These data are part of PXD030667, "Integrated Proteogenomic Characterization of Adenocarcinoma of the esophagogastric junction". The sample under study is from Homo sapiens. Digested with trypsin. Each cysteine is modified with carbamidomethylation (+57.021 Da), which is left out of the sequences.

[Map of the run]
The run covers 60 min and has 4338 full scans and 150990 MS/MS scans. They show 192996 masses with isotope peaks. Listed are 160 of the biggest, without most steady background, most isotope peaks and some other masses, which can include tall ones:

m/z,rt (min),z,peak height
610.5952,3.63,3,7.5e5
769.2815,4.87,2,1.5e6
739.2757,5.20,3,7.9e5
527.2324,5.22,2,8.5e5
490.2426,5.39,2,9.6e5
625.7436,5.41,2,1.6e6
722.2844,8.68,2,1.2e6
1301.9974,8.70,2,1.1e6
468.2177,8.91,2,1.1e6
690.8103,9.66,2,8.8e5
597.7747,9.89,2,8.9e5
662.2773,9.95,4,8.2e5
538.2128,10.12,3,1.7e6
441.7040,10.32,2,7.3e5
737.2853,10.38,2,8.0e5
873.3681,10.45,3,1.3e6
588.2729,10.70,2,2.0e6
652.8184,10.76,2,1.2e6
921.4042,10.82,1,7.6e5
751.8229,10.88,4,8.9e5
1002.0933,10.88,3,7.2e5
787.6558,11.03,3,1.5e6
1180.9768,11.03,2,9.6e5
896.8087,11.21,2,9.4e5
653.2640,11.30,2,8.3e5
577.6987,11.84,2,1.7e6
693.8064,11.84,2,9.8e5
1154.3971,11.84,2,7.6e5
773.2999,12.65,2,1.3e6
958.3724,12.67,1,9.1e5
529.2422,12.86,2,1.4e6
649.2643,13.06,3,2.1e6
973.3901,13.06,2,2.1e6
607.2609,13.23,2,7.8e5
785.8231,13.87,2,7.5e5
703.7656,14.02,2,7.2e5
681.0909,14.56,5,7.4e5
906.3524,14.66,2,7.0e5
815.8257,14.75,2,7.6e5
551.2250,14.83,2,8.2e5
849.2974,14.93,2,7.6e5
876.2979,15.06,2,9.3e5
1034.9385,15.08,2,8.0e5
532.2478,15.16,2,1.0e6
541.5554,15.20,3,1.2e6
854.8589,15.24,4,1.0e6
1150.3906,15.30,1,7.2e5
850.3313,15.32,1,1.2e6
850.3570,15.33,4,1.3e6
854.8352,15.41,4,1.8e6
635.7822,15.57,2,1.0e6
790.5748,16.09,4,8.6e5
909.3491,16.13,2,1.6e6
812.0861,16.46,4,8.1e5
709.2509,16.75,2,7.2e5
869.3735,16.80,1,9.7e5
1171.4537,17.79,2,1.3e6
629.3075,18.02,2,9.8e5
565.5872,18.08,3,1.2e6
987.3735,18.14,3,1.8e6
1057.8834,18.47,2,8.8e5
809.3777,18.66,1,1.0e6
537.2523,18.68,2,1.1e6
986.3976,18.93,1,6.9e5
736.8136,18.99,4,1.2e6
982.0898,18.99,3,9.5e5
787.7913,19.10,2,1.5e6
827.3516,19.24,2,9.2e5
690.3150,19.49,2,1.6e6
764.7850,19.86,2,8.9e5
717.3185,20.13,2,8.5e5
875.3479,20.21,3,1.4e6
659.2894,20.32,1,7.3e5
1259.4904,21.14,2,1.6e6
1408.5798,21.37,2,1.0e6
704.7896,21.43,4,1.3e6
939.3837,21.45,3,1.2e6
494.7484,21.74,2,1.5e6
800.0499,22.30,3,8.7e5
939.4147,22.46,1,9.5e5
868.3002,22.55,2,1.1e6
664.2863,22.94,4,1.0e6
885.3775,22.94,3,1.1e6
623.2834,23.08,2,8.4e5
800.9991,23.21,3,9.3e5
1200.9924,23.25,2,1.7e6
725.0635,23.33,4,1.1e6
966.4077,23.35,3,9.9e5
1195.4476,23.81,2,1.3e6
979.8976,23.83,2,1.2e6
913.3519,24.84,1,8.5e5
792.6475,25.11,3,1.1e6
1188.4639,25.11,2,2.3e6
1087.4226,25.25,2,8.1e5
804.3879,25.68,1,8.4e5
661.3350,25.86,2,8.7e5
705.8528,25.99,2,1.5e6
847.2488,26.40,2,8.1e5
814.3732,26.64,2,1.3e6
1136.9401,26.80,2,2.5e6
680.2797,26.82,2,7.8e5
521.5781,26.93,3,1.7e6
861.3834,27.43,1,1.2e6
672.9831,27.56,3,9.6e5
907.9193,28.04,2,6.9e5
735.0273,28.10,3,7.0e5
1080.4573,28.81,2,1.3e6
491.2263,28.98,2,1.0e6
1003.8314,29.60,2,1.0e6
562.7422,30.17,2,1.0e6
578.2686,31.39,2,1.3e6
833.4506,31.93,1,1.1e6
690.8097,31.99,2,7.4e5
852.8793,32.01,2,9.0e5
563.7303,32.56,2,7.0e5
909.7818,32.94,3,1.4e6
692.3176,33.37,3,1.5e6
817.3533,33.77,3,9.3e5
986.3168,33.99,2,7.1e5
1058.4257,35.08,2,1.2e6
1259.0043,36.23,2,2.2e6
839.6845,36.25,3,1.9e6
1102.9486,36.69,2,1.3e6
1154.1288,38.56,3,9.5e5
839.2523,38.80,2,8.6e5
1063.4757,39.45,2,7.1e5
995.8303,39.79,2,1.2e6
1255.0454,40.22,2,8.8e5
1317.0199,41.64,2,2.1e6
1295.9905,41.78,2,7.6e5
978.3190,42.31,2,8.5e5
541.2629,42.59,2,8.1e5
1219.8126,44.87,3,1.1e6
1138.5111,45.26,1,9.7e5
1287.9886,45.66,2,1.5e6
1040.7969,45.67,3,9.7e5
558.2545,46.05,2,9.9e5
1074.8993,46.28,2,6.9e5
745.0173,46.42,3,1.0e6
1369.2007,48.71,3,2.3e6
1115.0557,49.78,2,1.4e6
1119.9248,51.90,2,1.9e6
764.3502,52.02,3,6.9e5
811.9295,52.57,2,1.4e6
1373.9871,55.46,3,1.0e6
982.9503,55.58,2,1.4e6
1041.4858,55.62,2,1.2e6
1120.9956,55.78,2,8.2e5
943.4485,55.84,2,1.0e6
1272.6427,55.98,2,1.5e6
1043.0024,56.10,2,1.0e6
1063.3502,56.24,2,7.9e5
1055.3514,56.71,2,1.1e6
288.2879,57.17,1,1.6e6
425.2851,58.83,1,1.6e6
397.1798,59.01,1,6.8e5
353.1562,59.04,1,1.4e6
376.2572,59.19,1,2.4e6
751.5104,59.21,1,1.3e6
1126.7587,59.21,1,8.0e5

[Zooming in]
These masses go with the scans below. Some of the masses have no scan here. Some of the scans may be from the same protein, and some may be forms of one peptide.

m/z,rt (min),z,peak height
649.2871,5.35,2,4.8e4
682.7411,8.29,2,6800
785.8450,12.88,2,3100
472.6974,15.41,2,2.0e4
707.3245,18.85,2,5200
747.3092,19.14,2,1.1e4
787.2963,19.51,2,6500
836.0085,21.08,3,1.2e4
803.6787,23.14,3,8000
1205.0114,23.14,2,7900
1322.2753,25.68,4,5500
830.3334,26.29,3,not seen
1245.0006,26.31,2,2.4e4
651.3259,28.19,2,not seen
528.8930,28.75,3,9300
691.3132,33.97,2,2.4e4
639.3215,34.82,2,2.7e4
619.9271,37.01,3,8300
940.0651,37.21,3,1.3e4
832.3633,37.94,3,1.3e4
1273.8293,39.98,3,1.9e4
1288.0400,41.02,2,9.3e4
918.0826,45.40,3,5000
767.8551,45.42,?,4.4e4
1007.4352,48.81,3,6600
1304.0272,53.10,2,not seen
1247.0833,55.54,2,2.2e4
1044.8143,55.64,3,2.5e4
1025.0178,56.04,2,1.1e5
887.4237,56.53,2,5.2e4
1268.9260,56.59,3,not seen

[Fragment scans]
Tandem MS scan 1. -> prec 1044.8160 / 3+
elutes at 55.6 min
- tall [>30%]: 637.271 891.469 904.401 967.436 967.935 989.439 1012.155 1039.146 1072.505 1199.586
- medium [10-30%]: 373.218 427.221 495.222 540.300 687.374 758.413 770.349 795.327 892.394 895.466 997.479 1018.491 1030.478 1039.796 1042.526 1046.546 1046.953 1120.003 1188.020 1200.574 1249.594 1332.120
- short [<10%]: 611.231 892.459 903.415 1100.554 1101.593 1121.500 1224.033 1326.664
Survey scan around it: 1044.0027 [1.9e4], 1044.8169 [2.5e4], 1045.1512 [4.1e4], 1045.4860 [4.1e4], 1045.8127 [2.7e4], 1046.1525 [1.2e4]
Peptide call: TPLDLFAHFGPEPGDHSDPLPPSAPS(+79.97)PTR (85%)
Fragment ions: 373.218 -> y3 | 427.221 -> b4 | 495.222 -> y9++ | 540.300 -> b5 | 637.271 -> y5 | 687.374 -> b6 | 758.413 -> b7 | 795.327 -> y7 | 891.469 -> y9-H3PO4 | 892.394 -> y8 | 895.466 -> b8 | 904.401 -> y17++ | 967.436 -> b18++ | 967.935 -> b18++ isotope | 989.439 -> y9 | 1012.155 -> prec-H3PO4+++ | 1039.146 -> prec-NH3+++ | 1042.526 -> b9 | 1072.505 -> b20++ | 1101.593 -> y11-H3PO4 | 1188.020 -> y22++ | 1199.586 -> y11

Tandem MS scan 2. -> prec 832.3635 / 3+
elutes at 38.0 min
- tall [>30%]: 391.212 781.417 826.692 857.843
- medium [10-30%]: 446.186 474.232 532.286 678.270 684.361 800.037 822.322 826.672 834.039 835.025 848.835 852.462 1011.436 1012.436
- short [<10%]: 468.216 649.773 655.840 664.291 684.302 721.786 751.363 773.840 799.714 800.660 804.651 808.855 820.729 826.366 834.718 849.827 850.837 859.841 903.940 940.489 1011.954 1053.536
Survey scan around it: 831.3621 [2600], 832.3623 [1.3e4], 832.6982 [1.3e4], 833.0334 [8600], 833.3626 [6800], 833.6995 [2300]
Peptide call: S(+79.97)RS(+79.97)PTPPSSAGLGSNSAPPIPDSR (20%) or SRS(+79.97)PT(+79.97)PPSSAGLGSNSAPPIPDSR (20%) or S(+79.97)RSPT(+79.97)PPSSAGLGSNSAPPIPDSR (10%) or SRS(+79.97)PTPPSS(+79.97)AGLGSNSAPPIPDSR (5%)
The doubt is over which residue is modified.
Fragment ions under the best match: 391.212 -> y7++ | 474.232 -> y4 | 649.773 -> b12++ | 655.840 -> y13++ | 678.270 -> b13++ | 684.361 -> y6 | 721.786 -> b14++ | 781.417 -> y7 | 799.714 -> prec-H3PO4+++ | 808.855 -> b17-H3PO4++ | 822.322 -> b16++ | 826.366 -> prec-H2O+++ | 826.692 -> prec-NH3+++ | 848.835 -> b17-H2O++ | 852.462 -> y8 | 857.843 -> b17++ | 903.940 -> y19++ | 1011.436 -> b20++ | 1053.536 -> y10

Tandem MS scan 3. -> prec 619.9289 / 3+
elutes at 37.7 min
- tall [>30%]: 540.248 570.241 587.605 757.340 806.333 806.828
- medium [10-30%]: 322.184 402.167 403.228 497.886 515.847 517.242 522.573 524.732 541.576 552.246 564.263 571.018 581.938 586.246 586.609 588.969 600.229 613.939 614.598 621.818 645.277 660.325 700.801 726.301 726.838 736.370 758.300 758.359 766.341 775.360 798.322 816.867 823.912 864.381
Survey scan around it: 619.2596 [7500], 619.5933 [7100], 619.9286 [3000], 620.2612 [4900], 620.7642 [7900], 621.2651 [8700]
Peptide call: unidentified

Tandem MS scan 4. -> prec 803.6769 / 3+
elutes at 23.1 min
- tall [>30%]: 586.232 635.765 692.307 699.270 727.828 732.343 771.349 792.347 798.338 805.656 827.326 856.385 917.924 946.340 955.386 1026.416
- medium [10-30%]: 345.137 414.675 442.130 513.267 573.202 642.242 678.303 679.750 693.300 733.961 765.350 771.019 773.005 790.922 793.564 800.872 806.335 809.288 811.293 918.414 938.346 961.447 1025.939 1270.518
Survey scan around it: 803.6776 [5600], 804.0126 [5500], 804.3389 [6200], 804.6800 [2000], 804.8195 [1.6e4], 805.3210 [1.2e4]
Peptide call: (-17.03)-QESCSPHHPQVLAQQGSGSS(+79.97)PK (65%) or (-17.03)-QESCSPHHPQVLAQQGSGS(+79.97)SPK (20%) or (-17.03)-QESCSPHHPQVLAQQGS(+79.97)GSSPK (10%)
The doubt is over which residue is modified.
Fragment ions under the best match: 586.232 -> b10++ | 635.765 -> b11++ | 642.242 -> y6 | 692.307 -> b12++ | 699.270 -> y7 | 727.828 -> b13++ | 732.343 -> y14++ | 771.019 -> prec-H3PO4+++ | 771.349 -> prec-H3PO4+++ isotope | 800.872 -> y15++ | 809.288 -> b7 | 827.326 -> y8 | 917.924 -> y17++ | 938.346 -> y9-NH3 | 946.340 -> b8 | 955.386 -> y9 | 961.447 -> y18++ | 1026.416 -> y10 | 1270.518 -> b11

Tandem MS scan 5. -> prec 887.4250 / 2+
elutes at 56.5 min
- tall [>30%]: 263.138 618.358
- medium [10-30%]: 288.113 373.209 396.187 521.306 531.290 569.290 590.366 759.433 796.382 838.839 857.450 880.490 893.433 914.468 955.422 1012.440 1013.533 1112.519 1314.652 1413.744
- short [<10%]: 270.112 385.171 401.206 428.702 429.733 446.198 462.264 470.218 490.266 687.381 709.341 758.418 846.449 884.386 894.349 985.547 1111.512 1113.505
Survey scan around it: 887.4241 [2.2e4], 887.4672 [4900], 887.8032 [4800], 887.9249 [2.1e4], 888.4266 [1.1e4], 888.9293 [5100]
Peptide call: ATDIPASAS(+79.97)PPPVAGVPF (80%) or ATDIPAS(+79.97)ASPPPVAGVPF (5%)
The doubt is over which residue is modified.
Fragment ions under the best match: 263.138 -> y2 | 270.112 -> b3-H2O | 373.209 -> a4 | 401.206 -> b4 | 490.266 -> y5 | 521.306 -> internal-PPVAGV | 569.290 -> b6 | 709.341 -> b8-H2O | 796.382 -> b9-H3PO4 | 880.490 -> y9 | 893.433 -> b10-H3PO4 | 894.349 -> b9 | 1314.652 -> b15-H3PO4 | 1413.744 -> b16-H3PO4

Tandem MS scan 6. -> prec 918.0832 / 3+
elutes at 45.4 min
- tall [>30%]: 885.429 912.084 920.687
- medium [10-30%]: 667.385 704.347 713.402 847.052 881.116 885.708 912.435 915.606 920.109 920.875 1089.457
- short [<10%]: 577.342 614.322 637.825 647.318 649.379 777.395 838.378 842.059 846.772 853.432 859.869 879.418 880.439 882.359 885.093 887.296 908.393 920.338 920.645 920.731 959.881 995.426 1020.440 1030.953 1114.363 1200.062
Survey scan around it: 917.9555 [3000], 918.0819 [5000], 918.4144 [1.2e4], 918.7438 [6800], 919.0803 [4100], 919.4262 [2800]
Peptide call: EGALSRVS(+79.97)DESLSKVQEAES(+79.97)PVFK (20%) or EGALSRVS(+79.97)DESLS(+79.97)KVQEAESPVFK (15%) or EGALSRVS(+79.97)DES(+79.97)LSKVQEAESPVFK (10%)
The doubt is over which residue is modified.
Fragment ions under the best match: 614.322 -> b6 | 713.402 -> b7 | 879.418 -> y15++ | 885.429 -> prec-H3PO4+++ | 912.084 -> prec-H2O+++ | 912.435 -> prec-NH3+++ | 995.426 -> b9 | 1020.440 -> y17++

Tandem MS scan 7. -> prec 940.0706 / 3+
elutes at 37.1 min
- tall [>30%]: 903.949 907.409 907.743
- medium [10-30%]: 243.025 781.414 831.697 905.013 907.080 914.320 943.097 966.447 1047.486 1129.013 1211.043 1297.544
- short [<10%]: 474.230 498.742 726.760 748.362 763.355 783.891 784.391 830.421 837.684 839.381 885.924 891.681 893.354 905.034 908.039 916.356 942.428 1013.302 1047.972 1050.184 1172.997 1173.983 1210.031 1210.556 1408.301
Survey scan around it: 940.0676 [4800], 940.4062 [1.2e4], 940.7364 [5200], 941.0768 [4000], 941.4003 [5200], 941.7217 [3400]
Peptide call: unassigned

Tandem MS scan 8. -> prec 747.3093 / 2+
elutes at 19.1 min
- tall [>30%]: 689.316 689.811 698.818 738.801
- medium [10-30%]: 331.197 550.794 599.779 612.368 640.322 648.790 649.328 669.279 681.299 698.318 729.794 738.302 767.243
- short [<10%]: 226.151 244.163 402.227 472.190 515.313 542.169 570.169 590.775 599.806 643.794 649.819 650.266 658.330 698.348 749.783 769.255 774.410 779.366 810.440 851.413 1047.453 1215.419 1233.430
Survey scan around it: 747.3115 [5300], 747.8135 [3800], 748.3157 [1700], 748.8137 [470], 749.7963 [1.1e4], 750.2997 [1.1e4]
Peptide call: QS(+79.97)PGHQS(+79.97)PLASPK (99%)
Fragment ions: 226.151 -> y2-H2O | 244.163 -> y2 | 331.197 -> y3 | 402.227 -> y4 | 515.313 -> y5 | 550.794 -> y11-H3PO4++ | 570.169 -> b5-NH3 | 590.775 -> y11-H2O++ | 599.779 -> y11++ | 612.368 -> y6 | 698.318 -> prec-H3PO4++ | 698.818 -> prec-H3PO4++ isotope | 738.302 -> prec-H2O++ | 738.801 -> prec-NH3++ | 779.366 -> y7 | 1233.430 -> b11-NH3

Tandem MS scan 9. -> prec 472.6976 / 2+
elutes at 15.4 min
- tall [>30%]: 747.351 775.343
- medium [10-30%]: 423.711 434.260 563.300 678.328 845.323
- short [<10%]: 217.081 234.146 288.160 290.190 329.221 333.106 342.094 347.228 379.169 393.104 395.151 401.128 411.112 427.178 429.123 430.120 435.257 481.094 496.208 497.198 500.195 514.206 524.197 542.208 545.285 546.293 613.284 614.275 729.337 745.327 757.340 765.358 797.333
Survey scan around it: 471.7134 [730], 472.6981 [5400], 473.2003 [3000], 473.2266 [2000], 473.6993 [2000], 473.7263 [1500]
Peptide call: VS(+79.97)DESLSK (99%)
Fragment ions: 217.081 -> internal-ES | 234.146 -> y2 | 329.221 -> y3-H2O | 347.228 -> y3 | 423.711 -> prec-H3PO4++ | 434.260 -> y4 | 500.195 -> b5-H3PO4 | 545.285 -> y5-H2O | 563.300 -> y5 | 613.284 -> b6-H3PO4 | 678.328 -> y6 | 747.351 -> y7-H3PO4 | 845.323 -> y7

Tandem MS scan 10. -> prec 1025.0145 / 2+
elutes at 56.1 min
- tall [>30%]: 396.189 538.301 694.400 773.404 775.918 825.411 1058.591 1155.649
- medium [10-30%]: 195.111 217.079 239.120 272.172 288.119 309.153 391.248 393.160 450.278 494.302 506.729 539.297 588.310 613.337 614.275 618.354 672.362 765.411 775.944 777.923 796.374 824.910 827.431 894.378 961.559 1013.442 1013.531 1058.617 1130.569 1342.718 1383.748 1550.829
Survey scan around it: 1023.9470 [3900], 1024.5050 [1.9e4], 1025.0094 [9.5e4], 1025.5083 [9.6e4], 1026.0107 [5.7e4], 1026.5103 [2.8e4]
Peptide call: ATDIPASAS(+79.97)PPPVAGVPFFK (55%) or ATDIPAS(+79.97)ASPPPVAGVPFFK (35%)
The doubt is over which residue is modified.
Fragment ions under the best match: 195.111 -> internal-PP | 288.119 -> b3 | 538.301 -> y4 | 694.400 -> y6 | 775.918 -> y16-H3PO4++ | 796.374 -> b9-H3PO4 | 824.910 -> y16++ | 894.378 -> b9 | 961.559 -> y9 | 1058.591 -> y10 | 1155.649 -> y11 | 1550.829 -> y16-H3PO4

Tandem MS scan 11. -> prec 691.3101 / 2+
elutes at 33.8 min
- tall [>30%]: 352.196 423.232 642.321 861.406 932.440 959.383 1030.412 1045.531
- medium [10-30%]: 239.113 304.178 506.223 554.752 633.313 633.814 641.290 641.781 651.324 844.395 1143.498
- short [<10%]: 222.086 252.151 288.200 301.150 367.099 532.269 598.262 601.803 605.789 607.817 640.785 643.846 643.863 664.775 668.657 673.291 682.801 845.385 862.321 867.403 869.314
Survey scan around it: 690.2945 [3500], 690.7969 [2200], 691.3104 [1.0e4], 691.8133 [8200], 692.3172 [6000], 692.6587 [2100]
Peptide call: THLAPYS(+79.97)DELR (99%)
Fragment ions: 239.113 -> b2 | 288.200 -> y2 | 301.150 -> y5-H3PO4++ | 352.196 -> b3 | 423.232 -> b4 | 532.269 -> y4 | 640.785 -> y10++ | 641.290 -> y10++ isotope | 642.321 -> prec-H3PO4++ | 682.801 -> prec-NH3++ | 861.406 -> y7-H3PO4 | 862.321 -> y6 | 867.403 -> b8-H3PO4 | 932.440 -> y8-H3PO4 | 959.383 -> y7 | 1030.412 -> y8 | 1045.531 -> y9-H3PO4 | 1143.498 -> y9

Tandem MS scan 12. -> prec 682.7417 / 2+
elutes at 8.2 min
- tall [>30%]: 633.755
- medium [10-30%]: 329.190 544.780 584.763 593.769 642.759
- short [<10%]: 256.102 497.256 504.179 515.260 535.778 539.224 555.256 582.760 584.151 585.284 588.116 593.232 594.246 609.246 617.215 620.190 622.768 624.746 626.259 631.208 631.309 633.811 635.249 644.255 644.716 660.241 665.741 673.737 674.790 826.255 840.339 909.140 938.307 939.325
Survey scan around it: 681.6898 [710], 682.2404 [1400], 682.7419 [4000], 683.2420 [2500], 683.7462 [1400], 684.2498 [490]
Peptide call: unknown

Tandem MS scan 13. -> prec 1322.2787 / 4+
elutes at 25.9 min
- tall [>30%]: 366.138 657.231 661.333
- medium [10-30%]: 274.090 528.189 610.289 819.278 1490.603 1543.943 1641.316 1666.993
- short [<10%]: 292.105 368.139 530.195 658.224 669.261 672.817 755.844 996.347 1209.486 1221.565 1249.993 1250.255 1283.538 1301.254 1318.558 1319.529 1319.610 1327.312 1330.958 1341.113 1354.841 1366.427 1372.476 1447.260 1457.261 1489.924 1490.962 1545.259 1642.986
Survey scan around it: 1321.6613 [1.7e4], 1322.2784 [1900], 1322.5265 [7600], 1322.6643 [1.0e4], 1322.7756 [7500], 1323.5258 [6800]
Peptide call: no peptide assigned

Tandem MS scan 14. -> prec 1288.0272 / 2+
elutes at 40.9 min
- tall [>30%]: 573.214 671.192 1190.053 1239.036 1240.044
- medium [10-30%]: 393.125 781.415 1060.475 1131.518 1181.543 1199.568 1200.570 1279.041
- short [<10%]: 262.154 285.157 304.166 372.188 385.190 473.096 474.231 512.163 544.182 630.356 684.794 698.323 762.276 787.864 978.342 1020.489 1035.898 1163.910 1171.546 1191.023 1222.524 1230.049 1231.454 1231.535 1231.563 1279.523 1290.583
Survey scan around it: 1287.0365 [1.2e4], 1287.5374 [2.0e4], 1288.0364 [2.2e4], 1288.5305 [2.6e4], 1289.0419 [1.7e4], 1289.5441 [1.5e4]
Peptide call: S(+79.97)RS(+79.97)PT(+79.97)PPSSAGLGSNSAPPIPDSR (35%) or S(+79.97)RS(+79.97)PTPPSSAGLGSNS(+79.97)APPIPDSR (10%) or S(+79.97)RS(+79.97)PTPPSSAGLGS(+79.97)NSAPPIPDSR (5%)
The doubt is over which residue is modified.
Fragment ions under the best match: 262.154 -> y2 | 372.188 -> internal-LGSN | 393.125 -> b3-H3PO4 | 473.096 -> b3-H2O | 474.231 -> y4 | 671.192 -> b5-H3PO4 | 781.415 -> y7 | 1239.036 -> prec-H3PO4++ | 1279.041 -> prec-H2O++ | 1279.523 -> prec-NH3++

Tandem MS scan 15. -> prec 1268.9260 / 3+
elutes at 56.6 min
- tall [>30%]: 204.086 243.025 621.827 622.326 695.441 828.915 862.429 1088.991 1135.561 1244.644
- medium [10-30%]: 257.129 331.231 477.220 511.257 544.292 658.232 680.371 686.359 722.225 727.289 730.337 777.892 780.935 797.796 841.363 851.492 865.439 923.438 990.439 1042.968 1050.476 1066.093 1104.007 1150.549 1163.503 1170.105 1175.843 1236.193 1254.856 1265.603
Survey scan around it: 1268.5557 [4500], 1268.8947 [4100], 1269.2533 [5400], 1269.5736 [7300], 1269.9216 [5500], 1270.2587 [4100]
Peptide call: EGALT(+79.97)PPPFPSSFELAQENGPGMQPPVSS(+79.97)PPLGALK (50%)
Fragment ions: 331.231 -> y3 | 621.827 -> y12++ | 622.326 -> y12++ isotope | 695.441 -> y7 | 851.492 -> y9-H3PO4 | 862.429 -> y8 | 990.439 -> b9

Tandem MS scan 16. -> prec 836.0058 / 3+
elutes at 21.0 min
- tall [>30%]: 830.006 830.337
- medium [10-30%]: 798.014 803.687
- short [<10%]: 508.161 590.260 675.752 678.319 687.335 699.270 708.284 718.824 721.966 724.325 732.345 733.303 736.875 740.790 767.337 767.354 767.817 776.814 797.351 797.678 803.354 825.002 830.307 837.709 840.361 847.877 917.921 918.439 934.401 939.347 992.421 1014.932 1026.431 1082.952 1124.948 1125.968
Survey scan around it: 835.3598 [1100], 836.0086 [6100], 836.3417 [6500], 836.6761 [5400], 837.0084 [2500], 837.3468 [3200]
Peptide call: QESCS(+79.97)PHHPQVLAQQGSGSS(+79.97)PK (50%) or QES(+79.97)CSPHHPQVLAQQGSGSS(+79.97)PK (15%) or QESCS(+79.97)PHHPQVLAQQGSGS(+79.97)SPK (10%) or QESCS(+79.97)PHHPQVLAQQGS(+79.97)GSSPK (10%)
The doubt is over which residue is modified.
Fragment ions under the best match: 675.752 -> b11-NH3++ | 699.270 -> y7 | 732.345 -> y14++ | 767.817 -> b13-NH3++ | 803.354 -> prec-H3PO4+++ | 803.687 -> prec-H3PO4+++ isotope | 830.006 -> prec-H2O+++ | 830.337 -> prec-NH3+++ | 840.361 -> b14++ | 917.921 -> y17++ | 992.421 -> y18-H2O++ | 1026.431 -> y10 | 1082.952 -> b20-H3PO4++ | 1124.948 -> y20++

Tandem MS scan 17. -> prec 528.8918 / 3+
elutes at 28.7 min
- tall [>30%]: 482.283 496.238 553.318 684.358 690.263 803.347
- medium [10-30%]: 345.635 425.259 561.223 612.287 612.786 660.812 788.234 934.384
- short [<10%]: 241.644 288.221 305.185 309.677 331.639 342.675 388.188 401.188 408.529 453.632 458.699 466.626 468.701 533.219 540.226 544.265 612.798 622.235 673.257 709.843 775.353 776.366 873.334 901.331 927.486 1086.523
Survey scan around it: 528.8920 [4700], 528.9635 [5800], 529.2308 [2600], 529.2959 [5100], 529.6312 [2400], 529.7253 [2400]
Peptide call: S(+79.97)PPHCELMAGHLR (99%)
Fragment ions: 241.644 -> y4++ | 345.635 -> b6-H3PO4++ | 401.188 -> b4-H3PO4 | 408.529 -> y10+++ | 425.259 -> y3 | 482.283 -> y4 | 496.238 -> prec-H3PO4+++ | 553.318 -> y5 | 561.223 -> b5-H3PO4 | 612.287 -> y10++ | 612.786 -> y10++ isotope | 660.812 -> y11++ | 684.358 -> y6 | 690.263 -> b6-H3PO4 | 788.234 -> b6 | 803.347 -> b7-H3PO4 | 901.331 -> b7 | 934.384 -> b8-H3PO4 | 1086.523 -> y9

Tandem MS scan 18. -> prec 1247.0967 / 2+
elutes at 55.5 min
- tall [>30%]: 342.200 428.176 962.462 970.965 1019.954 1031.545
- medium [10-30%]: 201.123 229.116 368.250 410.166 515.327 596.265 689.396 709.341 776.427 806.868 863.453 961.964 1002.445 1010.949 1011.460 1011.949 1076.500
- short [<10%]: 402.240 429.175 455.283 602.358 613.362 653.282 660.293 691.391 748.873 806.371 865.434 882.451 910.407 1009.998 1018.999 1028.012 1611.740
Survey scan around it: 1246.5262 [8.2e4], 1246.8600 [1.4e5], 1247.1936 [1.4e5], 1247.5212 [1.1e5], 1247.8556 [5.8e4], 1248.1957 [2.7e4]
Peptide call: DLILPN(+0.98)GGTPAGTS(+79.97)SPASSSSLLNR (90%)
Fragment ions: 201.123 -> a2 | 229.116 -> b2 | 342.200 -> b3 | 402.240 -> y3 | 428.176 -> internal-PN(+0.98)GGT | 455.283 -> b4 | 515.327 -> y4 | 602.358 -> y5 | 689.396 -> y6 | 776.427 -> y7 | 806.371 -> y16++ | 806.868 -> y16++ isotope | 863.453 -> y8 | 865.434 -> b9-NH3 | 882.451 -> b9 | 962.462 -> b10-NH3 | 970.965 -> y21-H3PO4++ | 1010.949 -> y21-H2O++ | 1011.460 -> y21-H2O++ isotope | 1019.954 -> y21++ | 1031.545 -> y10 | 1076.500 -> y22++ | 1611.740 -> y16

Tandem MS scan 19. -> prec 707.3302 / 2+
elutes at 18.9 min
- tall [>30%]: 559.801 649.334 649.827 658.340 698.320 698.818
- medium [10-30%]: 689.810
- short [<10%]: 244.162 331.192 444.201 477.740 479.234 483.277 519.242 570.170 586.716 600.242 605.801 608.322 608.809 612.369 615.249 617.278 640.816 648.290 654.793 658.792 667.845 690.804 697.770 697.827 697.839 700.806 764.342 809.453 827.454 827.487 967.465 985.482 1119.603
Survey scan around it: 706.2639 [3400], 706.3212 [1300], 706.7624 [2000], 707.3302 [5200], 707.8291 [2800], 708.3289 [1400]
Relative to scan 8, this peptide measures about 79.96 Da lighter. Recurring here: scan 8's y2, y3 and y6. Moved by the same mass, divided by the ion's charge: that scan's y11++ to 559.801.
Peptide call: QS(+79.97)PGHQSPLASPK (99%)
Fragment ions: 244.162 -> y2 | 331.192 -> y3 | 559.801 -> y11++ | 570.170 -> b5-NH3 | 612.369 -> y6 | 617.278 -> b6-H3PO4 | 658.340 -> prec-H3PO4++ | 698.320 -> prec-H2O++ | 698.818 -> prec-NH3++ | 809.453 -> y8-H2O | 827.454 -> y8 | 985.482 -> b10-H3PO4

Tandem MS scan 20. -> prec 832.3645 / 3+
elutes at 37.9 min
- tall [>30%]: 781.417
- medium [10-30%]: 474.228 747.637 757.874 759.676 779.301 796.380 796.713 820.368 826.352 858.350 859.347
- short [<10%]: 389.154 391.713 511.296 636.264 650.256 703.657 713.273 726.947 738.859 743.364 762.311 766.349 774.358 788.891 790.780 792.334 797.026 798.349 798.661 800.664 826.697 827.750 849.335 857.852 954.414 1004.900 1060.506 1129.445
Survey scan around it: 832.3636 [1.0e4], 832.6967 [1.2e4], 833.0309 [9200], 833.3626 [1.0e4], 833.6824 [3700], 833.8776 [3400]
Peptide call: not identified

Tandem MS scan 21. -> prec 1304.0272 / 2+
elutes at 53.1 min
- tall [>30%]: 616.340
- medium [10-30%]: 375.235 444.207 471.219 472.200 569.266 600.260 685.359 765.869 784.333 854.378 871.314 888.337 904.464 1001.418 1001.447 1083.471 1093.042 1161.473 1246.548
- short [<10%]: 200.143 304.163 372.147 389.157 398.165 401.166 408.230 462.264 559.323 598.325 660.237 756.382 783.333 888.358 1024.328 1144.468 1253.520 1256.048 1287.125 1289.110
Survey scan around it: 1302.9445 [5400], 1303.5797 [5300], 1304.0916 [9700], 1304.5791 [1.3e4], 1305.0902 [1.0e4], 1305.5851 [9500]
Peptide call: VEDGAQQCLDCGLCFAS(+79.97)PGSLSR (98%)
Fragment ions: 372.147 -> internal-DGAQ | 375.235 -> y3 | 401.166 -> b4 | 444.207 -> a5 | 462.264 -> y4 | 472.200 -> b5 | 598.325 -> y6-H2O | 600.260 -> b6 | 616.340 -> y6 | 685.359 -> y7-H3PO4 | 783.333 -> y7 | 854.378 -> y8 | 871.314 -> b8-NH3 | 888.358 -> b8 | 1001.447 -> b9 | 1083.471 -> y20-H3PO4++ | 1144.468 -> y10-NH3 | 1161.473 -> y10

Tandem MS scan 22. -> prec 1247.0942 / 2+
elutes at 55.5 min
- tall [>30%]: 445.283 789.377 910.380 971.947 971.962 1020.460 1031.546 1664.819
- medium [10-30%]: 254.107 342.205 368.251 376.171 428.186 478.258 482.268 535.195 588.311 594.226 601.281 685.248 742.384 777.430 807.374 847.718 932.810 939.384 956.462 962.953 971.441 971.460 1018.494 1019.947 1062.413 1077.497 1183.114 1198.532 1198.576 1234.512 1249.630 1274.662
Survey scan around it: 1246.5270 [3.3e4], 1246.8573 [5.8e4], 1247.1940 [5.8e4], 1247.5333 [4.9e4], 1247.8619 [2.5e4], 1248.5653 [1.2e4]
Same precursor as scan 18 and at about the same time. A modification may sit on another residue here, which would move the fragments between the two sites. Shared peaks include that scan's b3, y10 and y21++.
Peptide call: DLILPN(+0.98)GGTPAGTSS(+79.97)PASSSSLLNR (55%)
Fragment ions: 342.205 -> b3 | 971.441 -> y20++ | 971.947 -> y20++ isotope | 1019.947 -> y21++ | 1031.546 -> y10 | 1198.532 -> y11

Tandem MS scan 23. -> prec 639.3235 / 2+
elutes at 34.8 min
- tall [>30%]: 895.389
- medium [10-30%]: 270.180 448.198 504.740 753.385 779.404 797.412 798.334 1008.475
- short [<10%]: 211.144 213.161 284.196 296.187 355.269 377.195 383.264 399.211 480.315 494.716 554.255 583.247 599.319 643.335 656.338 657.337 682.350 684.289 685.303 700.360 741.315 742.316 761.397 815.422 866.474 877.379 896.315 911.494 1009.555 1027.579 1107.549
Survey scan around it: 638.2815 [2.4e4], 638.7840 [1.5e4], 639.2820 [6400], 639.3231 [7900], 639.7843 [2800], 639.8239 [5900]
Peptide call: AVVLPGGTATS(+79.97)PK (90%) or AVVLPGGTAT(+79.97)SPK (10%)
The doubt is over which residue is modified.
Fragment ions under the best match: 211.144 -> internal-LP | 270.180 -> b3 | 355.269 -> a4 | 383.264 -> b4 | 399.211 -> y9-H3PO4++ | 448.198 -> y9++ | 480.315 -> b5 | 504.740 -> y10++ | 583.247 -> y5 | 643.335 -> y7-H3PO4 | 684.289 -> y6 | 700.360 -> y8-H3PO4 | 741.315 -> y7 | 797.412 -> y9-H3PO4 | 798.334 -> y8 | 877.379 -> y9-H2O | 895.389 -> y9 | 1008.475 -> y10 | 1009.555 -> y11-H3PO4 | 1107.549 -> y11

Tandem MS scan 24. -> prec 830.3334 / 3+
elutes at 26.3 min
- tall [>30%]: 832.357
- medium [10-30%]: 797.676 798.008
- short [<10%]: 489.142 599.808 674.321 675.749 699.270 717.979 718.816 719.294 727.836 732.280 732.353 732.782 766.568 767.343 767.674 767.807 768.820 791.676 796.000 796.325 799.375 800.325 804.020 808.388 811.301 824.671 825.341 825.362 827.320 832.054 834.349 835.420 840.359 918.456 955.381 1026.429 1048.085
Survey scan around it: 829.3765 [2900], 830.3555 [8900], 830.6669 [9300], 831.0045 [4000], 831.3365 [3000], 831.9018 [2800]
Peptide call: (-17.03)-QESCS(+79.97)PHHPQVLAQQGSGSS(+79.97)PK (50%) or (-17.03)-QESCS(+79.97)PHHPQVLAQQGSGS(+79.97)SPK (15%) or (-17.03)-QES(+79.97)CSPHHPQVLAQQGSGSS(+79.97)PK (10%) or (-17.03)-QESCS(+79.97)PHHPQVLAQQGS(+79.97)GSSPK (10%)
The doubt is over which residue is modified.
Fragment ions under the best match: 675.749 -> b11++ | 699.270 -> y7 | 718.816 -> b13-H3PO4++ | 732.280 -> b12++ | 732.353 -> y14++ | 732.782 -> b12++ isotope | 767.807 -> b13++ | 797.676 -> prec-H3PO4+++ | 798.008 -> prec-H3PO4+++ isotope | 824.671 -> prec-NH3+++ | 827.320 -> y8 | 955.381 -> y9 | 1026.429 -> y10

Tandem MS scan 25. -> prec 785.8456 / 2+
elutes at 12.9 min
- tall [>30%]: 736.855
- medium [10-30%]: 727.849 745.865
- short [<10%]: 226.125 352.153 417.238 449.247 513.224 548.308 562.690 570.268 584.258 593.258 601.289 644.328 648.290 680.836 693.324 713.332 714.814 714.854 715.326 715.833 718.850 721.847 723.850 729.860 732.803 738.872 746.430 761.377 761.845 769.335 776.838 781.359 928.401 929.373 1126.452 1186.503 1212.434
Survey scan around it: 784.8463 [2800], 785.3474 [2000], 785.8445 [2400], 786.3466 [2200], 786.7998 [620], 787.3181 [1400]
Peptide call: AAETRNS(+79.97)SEQELR (70%) or AAET(+79.97)RNSSEQELR (20%) or AAETRNSS(+79.97)EQELR (5%)
The doubt is over which residue is modified.
Fragment ions under the best match: 417.238 -> y3 | 593.258 -> b11-H3PO4++ | 601.289 -> y10-H3PO4++ | 714.814 -> y11++ | 736.855 -> prec-H3PO4++ | 761.377 -> y6 | 776.838 -> prec-H2O++ | 928.401 -> b9-H3PO4

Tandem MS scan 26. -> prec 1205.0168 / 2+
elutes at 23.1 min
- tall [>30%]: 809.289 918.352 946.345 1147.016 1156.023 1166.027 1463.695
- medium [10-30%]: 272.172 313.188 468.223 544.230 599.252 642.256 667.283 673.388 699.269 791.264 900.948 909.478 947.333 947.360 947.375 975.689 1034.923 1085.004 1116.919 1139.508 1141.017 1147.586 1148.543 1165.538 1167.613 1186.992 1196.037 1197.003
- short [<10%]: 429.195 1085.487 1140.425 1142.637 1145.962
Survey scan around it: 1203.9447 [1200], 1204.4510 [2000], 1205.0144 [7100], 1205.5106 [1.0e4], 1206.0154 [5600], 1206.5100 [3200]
Peptide call: (-17.03)-QESCSPHHPQVLAQQGSGSS(+79.97)PK (65%) or (-17.03)-QESCSPHHPQVLAQQGSGS(+79.97)SPK (20%) or (-17.03)-QESCSPHHPQVLAQQGS(+79.97)GSSPK (5%)
The doubt is over which residue is modified.
Fragment ions under the best match: 313.188 -> y3-H3PO4 | 642.256 -> y6 | 699.269 -> y7 | 809.289 -> b7 | 918.352 -> a8 | 946.345 -> b8 | 1139.508 -> y11 | 1156.023 -> prec-H3PO4++ | 1463.695 -> y14

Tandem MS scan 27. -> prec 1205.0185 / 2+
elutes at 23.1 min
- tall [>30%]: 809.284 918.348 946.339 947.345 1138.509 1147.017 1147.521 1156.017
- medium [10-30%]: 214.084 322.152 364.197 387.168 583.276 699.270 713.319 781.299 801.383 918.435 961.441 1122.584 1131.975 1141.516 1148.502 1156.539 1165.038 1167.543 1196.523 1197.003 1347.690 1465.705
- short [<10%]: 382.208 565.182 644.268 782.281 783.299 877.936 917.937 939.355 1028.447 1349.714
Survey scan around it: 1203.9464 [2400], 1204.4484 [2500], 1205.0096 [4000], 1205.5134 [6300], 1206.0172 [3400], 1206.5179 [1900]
Peptide call: (-17.03)-QESCSPHHPQVLAQQGSGSS(+79.97)PK (60%) or (-17.03)-QESCSPHHPQVLAQQGSGS(+79.97)SPK (20%) or (-17.03)-QESCSPHHPQVLAQQGS(+79.97)GSSPK (10%)
The doubt is over which residue is modified.
Fragment ions under the best match: 322.152 -> internal-SPH | 699.270 -> y7 | 809.284 -> b7 | 917.937 -> y17++ | 918.348 -> a8 | 918.435 -> y17++ isotope | 946.339 -> b8 | 947.345 -> b8 isotope | 961.441 -> y18++ | 1131.975 -> b21++ | 1156.017 -> prec-H3PO4++ | 1196.523 -> prec-NH3++

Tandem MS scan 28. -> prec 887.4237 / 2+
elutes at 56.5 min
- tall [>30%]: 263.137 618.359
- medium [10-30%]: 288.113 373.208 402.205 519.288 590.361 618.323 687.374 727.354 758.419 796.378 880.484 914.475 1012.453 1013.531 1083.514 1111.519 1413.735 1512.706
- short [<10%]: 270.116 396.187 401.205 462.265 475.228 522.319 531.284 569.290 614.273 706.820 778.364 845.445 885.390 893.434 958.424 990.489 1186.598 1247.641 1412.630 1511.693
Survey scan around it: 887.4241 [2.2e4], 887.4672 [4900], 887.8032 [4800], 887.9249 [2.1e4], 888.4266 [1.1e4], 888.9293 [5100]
Peptide call: ATDIPASAS(+79.97)PPPVAGVPF (99%)
Fragment ions: 263.137 -> y2 | 288.113 -> b3 | 462.265 -> internal-PPPVA | 519.288 -> internal-PPPVAG | 569.290 -> b6 | 727.354 -> b8 | 796.378 -> b9-H3PO4 | 880.484 -> y9 | 893.434 -> b10-H3PO4 | 990.489 -> b11-H3PO4 | 1186.598 -> b13-H3PO4 | 1412.630 -> b15 | 1413.735 -> b16-H3PO4 | 1511.693 -> b16

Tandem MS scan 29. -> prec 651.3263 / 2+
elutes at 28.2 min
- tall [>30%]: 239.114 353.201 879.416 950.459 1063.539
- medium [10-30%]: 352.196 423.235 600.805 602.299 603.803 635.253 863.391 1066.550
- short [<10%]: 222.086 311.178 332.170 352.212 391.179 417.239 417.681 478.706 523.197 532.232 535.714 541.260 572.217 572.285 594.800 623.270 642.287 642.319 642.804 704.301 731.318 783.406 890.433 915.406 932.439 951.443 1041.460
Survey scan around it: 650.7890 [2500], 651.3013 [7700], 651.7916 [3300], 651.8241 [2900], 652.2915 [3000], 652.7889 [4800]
Relative to scan 11, the neutral mass is about 79.97 Da lighter. The peaks in common include that scan's b2, b3 and b4. Moved by the same mass, divided by the ion's charge: scan 11's y7 to 879.416, y8 to 950.459, y9 to 1063.539, y10++ to 600.805.
Peptide call: THLAPYSDELR (99%)
Fragment ions: 239.114 -> b2 | 352.196 -> b3 | 417.239 -> y3 | 423.235 -> b4 | 600.805 -> y10++ | 642.319 -> prec-H2O++ | 642.804 -> prec-NH3++ | 879.416 -> y7 | 932.439 -> y8-H2O | 950.459 -> y8 | 1063.539 -> y9

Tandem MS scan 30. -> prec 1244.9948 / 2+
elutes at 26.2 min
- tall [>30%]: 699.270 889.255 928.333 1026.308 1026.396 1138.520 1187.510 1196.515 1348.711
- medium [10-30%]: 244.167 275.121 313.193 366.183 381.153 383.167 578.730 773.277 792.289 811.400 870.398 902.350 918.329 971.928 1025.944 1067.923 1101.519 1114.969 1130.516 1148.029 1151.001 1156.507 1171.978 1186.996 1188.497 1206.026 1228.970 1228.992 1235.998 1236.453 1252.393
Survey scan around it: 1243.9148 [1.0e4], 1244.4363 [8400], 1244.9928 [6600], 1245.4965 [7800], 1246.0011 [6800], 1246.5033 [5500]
Peptide call: (-17.03)-QESCS(+79.97)PHHPQVLAQQGSGSS(+79.97)PK (35%) or (-17.03)-QESCS(+79.97)PHHPQVLAQQGSGS(+79.97)SPK (5%) or (-17.03)-QES(+79.97)CSPHHPQVLAQQGSGSS(+79.97)PK (5%) or (-17.03)-QESCS(+79.97)PHHPQVLAQQGS(+79.97)GSSPK (5%)
The doubt is over which residue is modified.
Fragment ions under the best match: 244.167 -> y2 | 699.270 -> y7 | 889.255 -> b7 | 928.333 -> b8-H3PO4 | 1026.308 -> b8 | 1235.998 -> prec-H2O++

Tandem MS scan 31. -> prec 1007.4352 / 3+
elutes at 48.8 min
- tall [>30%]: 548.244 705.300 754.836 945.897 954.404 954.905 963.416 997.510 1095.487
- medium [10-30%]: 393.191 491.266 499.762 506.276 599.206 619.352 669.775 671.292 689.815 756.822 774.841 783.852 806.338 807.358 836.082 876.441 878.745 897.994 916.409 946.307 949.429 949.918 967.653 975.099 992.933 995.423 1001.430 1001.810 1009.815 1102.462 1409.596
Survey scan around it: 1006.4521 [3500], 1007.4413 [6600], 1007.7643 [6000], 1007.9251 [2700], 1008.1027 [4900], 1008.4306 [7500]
Peptide call: DMPHPLAGSSSEEAVGGDSTPS(+79.97)PDLLM(+15.99)AR (90%)
Fragment ions: 393.191 -> y3 | 506.276 -> y4 | 548.244 -> y9++ | 619.352 -> y5 | 669.775 -> b13++ | 705.300 -> b14++ | 754.836 -> b15++ | 756.822 -> y14++ | 954.404 -> b20-H2O++ | 954.905 -> b20-H2O++ isotope | 963.416 -> b20++ | 997.510 -> y9-H3PO4 | 1001.430 -> prec-H2O+++ | 1095.487 -> y9 | 1409.596 -> b14

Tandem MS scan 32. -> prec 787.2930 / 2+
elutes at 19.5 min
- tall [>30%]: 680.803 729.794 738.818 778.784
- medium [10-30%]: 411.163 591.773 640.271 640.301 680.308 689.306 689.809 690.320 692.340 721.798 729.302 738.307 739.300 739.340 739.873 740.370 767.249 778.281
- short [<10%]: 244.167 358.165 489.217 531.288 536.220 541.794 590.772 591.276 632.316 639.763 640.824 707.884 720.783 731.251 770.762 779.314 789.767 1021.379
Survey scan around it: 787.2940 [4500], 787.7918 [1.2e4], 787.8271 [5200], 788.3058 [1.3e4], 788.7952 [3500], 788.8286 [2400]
Relative to scan 8, this peptide measures about 79.97 Da heavier. The peaks in common include that scan's y2. Moved by the same mass, divided by the ion's charge: that scan's y3 to 411.163, y6 to 692.340, y11++ to 639.763.
Peptide call: QS(+79.97)PGHQS(+79.97)PLAS(+79.97)PK (55%)
Fragment ions: 244.167 -> y2 | 411.163 -> y3 | 489.217 -> b5-H3PO4 | 590.772 -> y11-H3PO4++ | 591.276 -> y11-H3PO4++ isotope | 591.773 -> y11-H3PO4++ 2nd isotope | 639.763 -> y11++ | 692.340 -> y6 | 738.307 -> prec-H3PO4++ | 778.281 -> prec-H2O++ | 778.784 -> prec-NH3++

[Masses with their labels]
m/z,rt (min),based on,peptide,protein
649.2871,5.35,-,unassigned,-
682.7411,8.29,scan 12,unassigned,-
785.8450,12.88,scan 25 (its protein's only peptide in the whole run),AAETRNS(+79.97)SEQELR (site uncertain),SH3GLB1 (rests on one peptide)
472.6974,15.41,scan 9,VS(+79.97)DESLSK,SLC20A2
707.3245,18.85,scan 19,QS(+79.97)PGHQSPLASPK,ZNF687
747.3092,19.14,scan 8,QS(+79.97)PGHQS(+79.97)PLASPK,ZNF687
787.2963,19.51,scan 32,QS(+79.97)PGHQS(+79.97)PLAS(+79.97)PK (uncertain),"ZNF687, if the peptide is right"
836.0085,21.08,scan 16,QESCS(+79.97)PHHPQVLAQQGSGSS(+79.97)PK (site uncertain),ZNF687
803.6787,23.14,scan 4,(-17.03)-QESCSPHHPQVLAQQGSGSS(+79.97)PK (site uncertain),ZNF687
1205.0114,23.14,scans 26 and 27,(-17.03)-QESCSPHHPQVLAQQGSGSS(+79.97)PK (site uncertain),ZNF687
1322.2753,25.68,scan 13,unassigned,-
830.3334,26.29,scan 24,(-17.03)-QESCS(+79.97)PHHPQVLAQQGSGSS(+79.97)PK (site uncertain),ZNF687
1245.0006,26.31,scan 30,(-17.03)-QESCS(+79.97)PHHPQVLAQQGSGSS(+79.97)PK (only a guess),"ZNF687, if the peptide is right"
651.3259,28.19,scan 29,THLAPYSDELR,APOA1
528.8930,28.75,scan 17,S(+79.97)PPHCELMAGHLR,CHERP
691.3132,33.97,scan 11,THLAPYS(+79.97)DELR,APOA1
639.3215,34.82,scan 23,AVVLPGGTATS(+79.97)PK (site uncertain),ZNF687
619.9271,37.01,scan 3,unassigned,-
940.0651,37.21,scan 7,unassigned,-
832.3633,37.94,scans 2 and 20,S(+79.97)RS(+79.97)PTPPSSAGLGSNSAPPIPDSR (only a guess),"CHERP, if the peptide is right"
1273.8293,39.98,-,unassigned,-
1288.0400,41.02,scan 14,S(+79.97)RS(+79.97)PT(+79.97)PPSSAGLGSNSAPPIPDSR (only a guess),"CHERP, if the peptide is right"
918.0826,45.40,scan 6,EGALSRVS(+79.97)DESLSKVQEAES(+79.97)PVFK (only a guess),"SLC20A2, if the peptide is right"
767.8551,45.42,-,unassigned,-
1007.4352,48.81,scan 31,DMPHPLAGSSSEEAVGGDSTPS(+79.97)PDLLM(+15.99)AR,SNX30
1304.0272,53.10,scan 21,VEDGAQQCLDCGLCFAS(+79.97)PGSLSR,ZNF687
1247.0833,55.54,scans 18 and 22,DLILPN(+0.98)GGTPAGTS(+79.97)SPASSSSLLNR,SNX30
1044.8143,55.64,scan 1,TPLDLFAHFGPEPGDHSDPLPPSAPS(+79.97)PTR,ZNF687
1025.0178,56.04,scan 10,ATDIPASAS(+79.97)PPPVAGVPFFK (site uncertain),ZNF687
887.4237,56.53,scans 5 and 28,ATDIPASAS(+79.97)PPPVAGVPF,ZNF687
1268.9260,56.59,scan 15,EGALT(+79.97)PPPFPSSFELAQENGPGMQPPVSS(+79.97)PPLGALK (only a guess),"ZNF687, if the peptide is right"

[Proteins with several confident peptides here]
- Scans 1, 4, 5, 8, 10, 16, 19, 21, 23, 24, 26, 27 and 28: 7 peptides of Zinc finger protein 687 (ZNF687, Q8N1G0). These scans cover residues 158-186, 223-277, 423-435 and 1130-1152 of its 1237 residues. Scans 15, 30 and 32 may belong here too.
- Scans 18 and 31: 2 peptides of Sorting nexin-30 (SNX30, Q5VWJ9). These scans cover residues 19-47 and 53-77 of its 437 residues. Scan 22 may belong here too.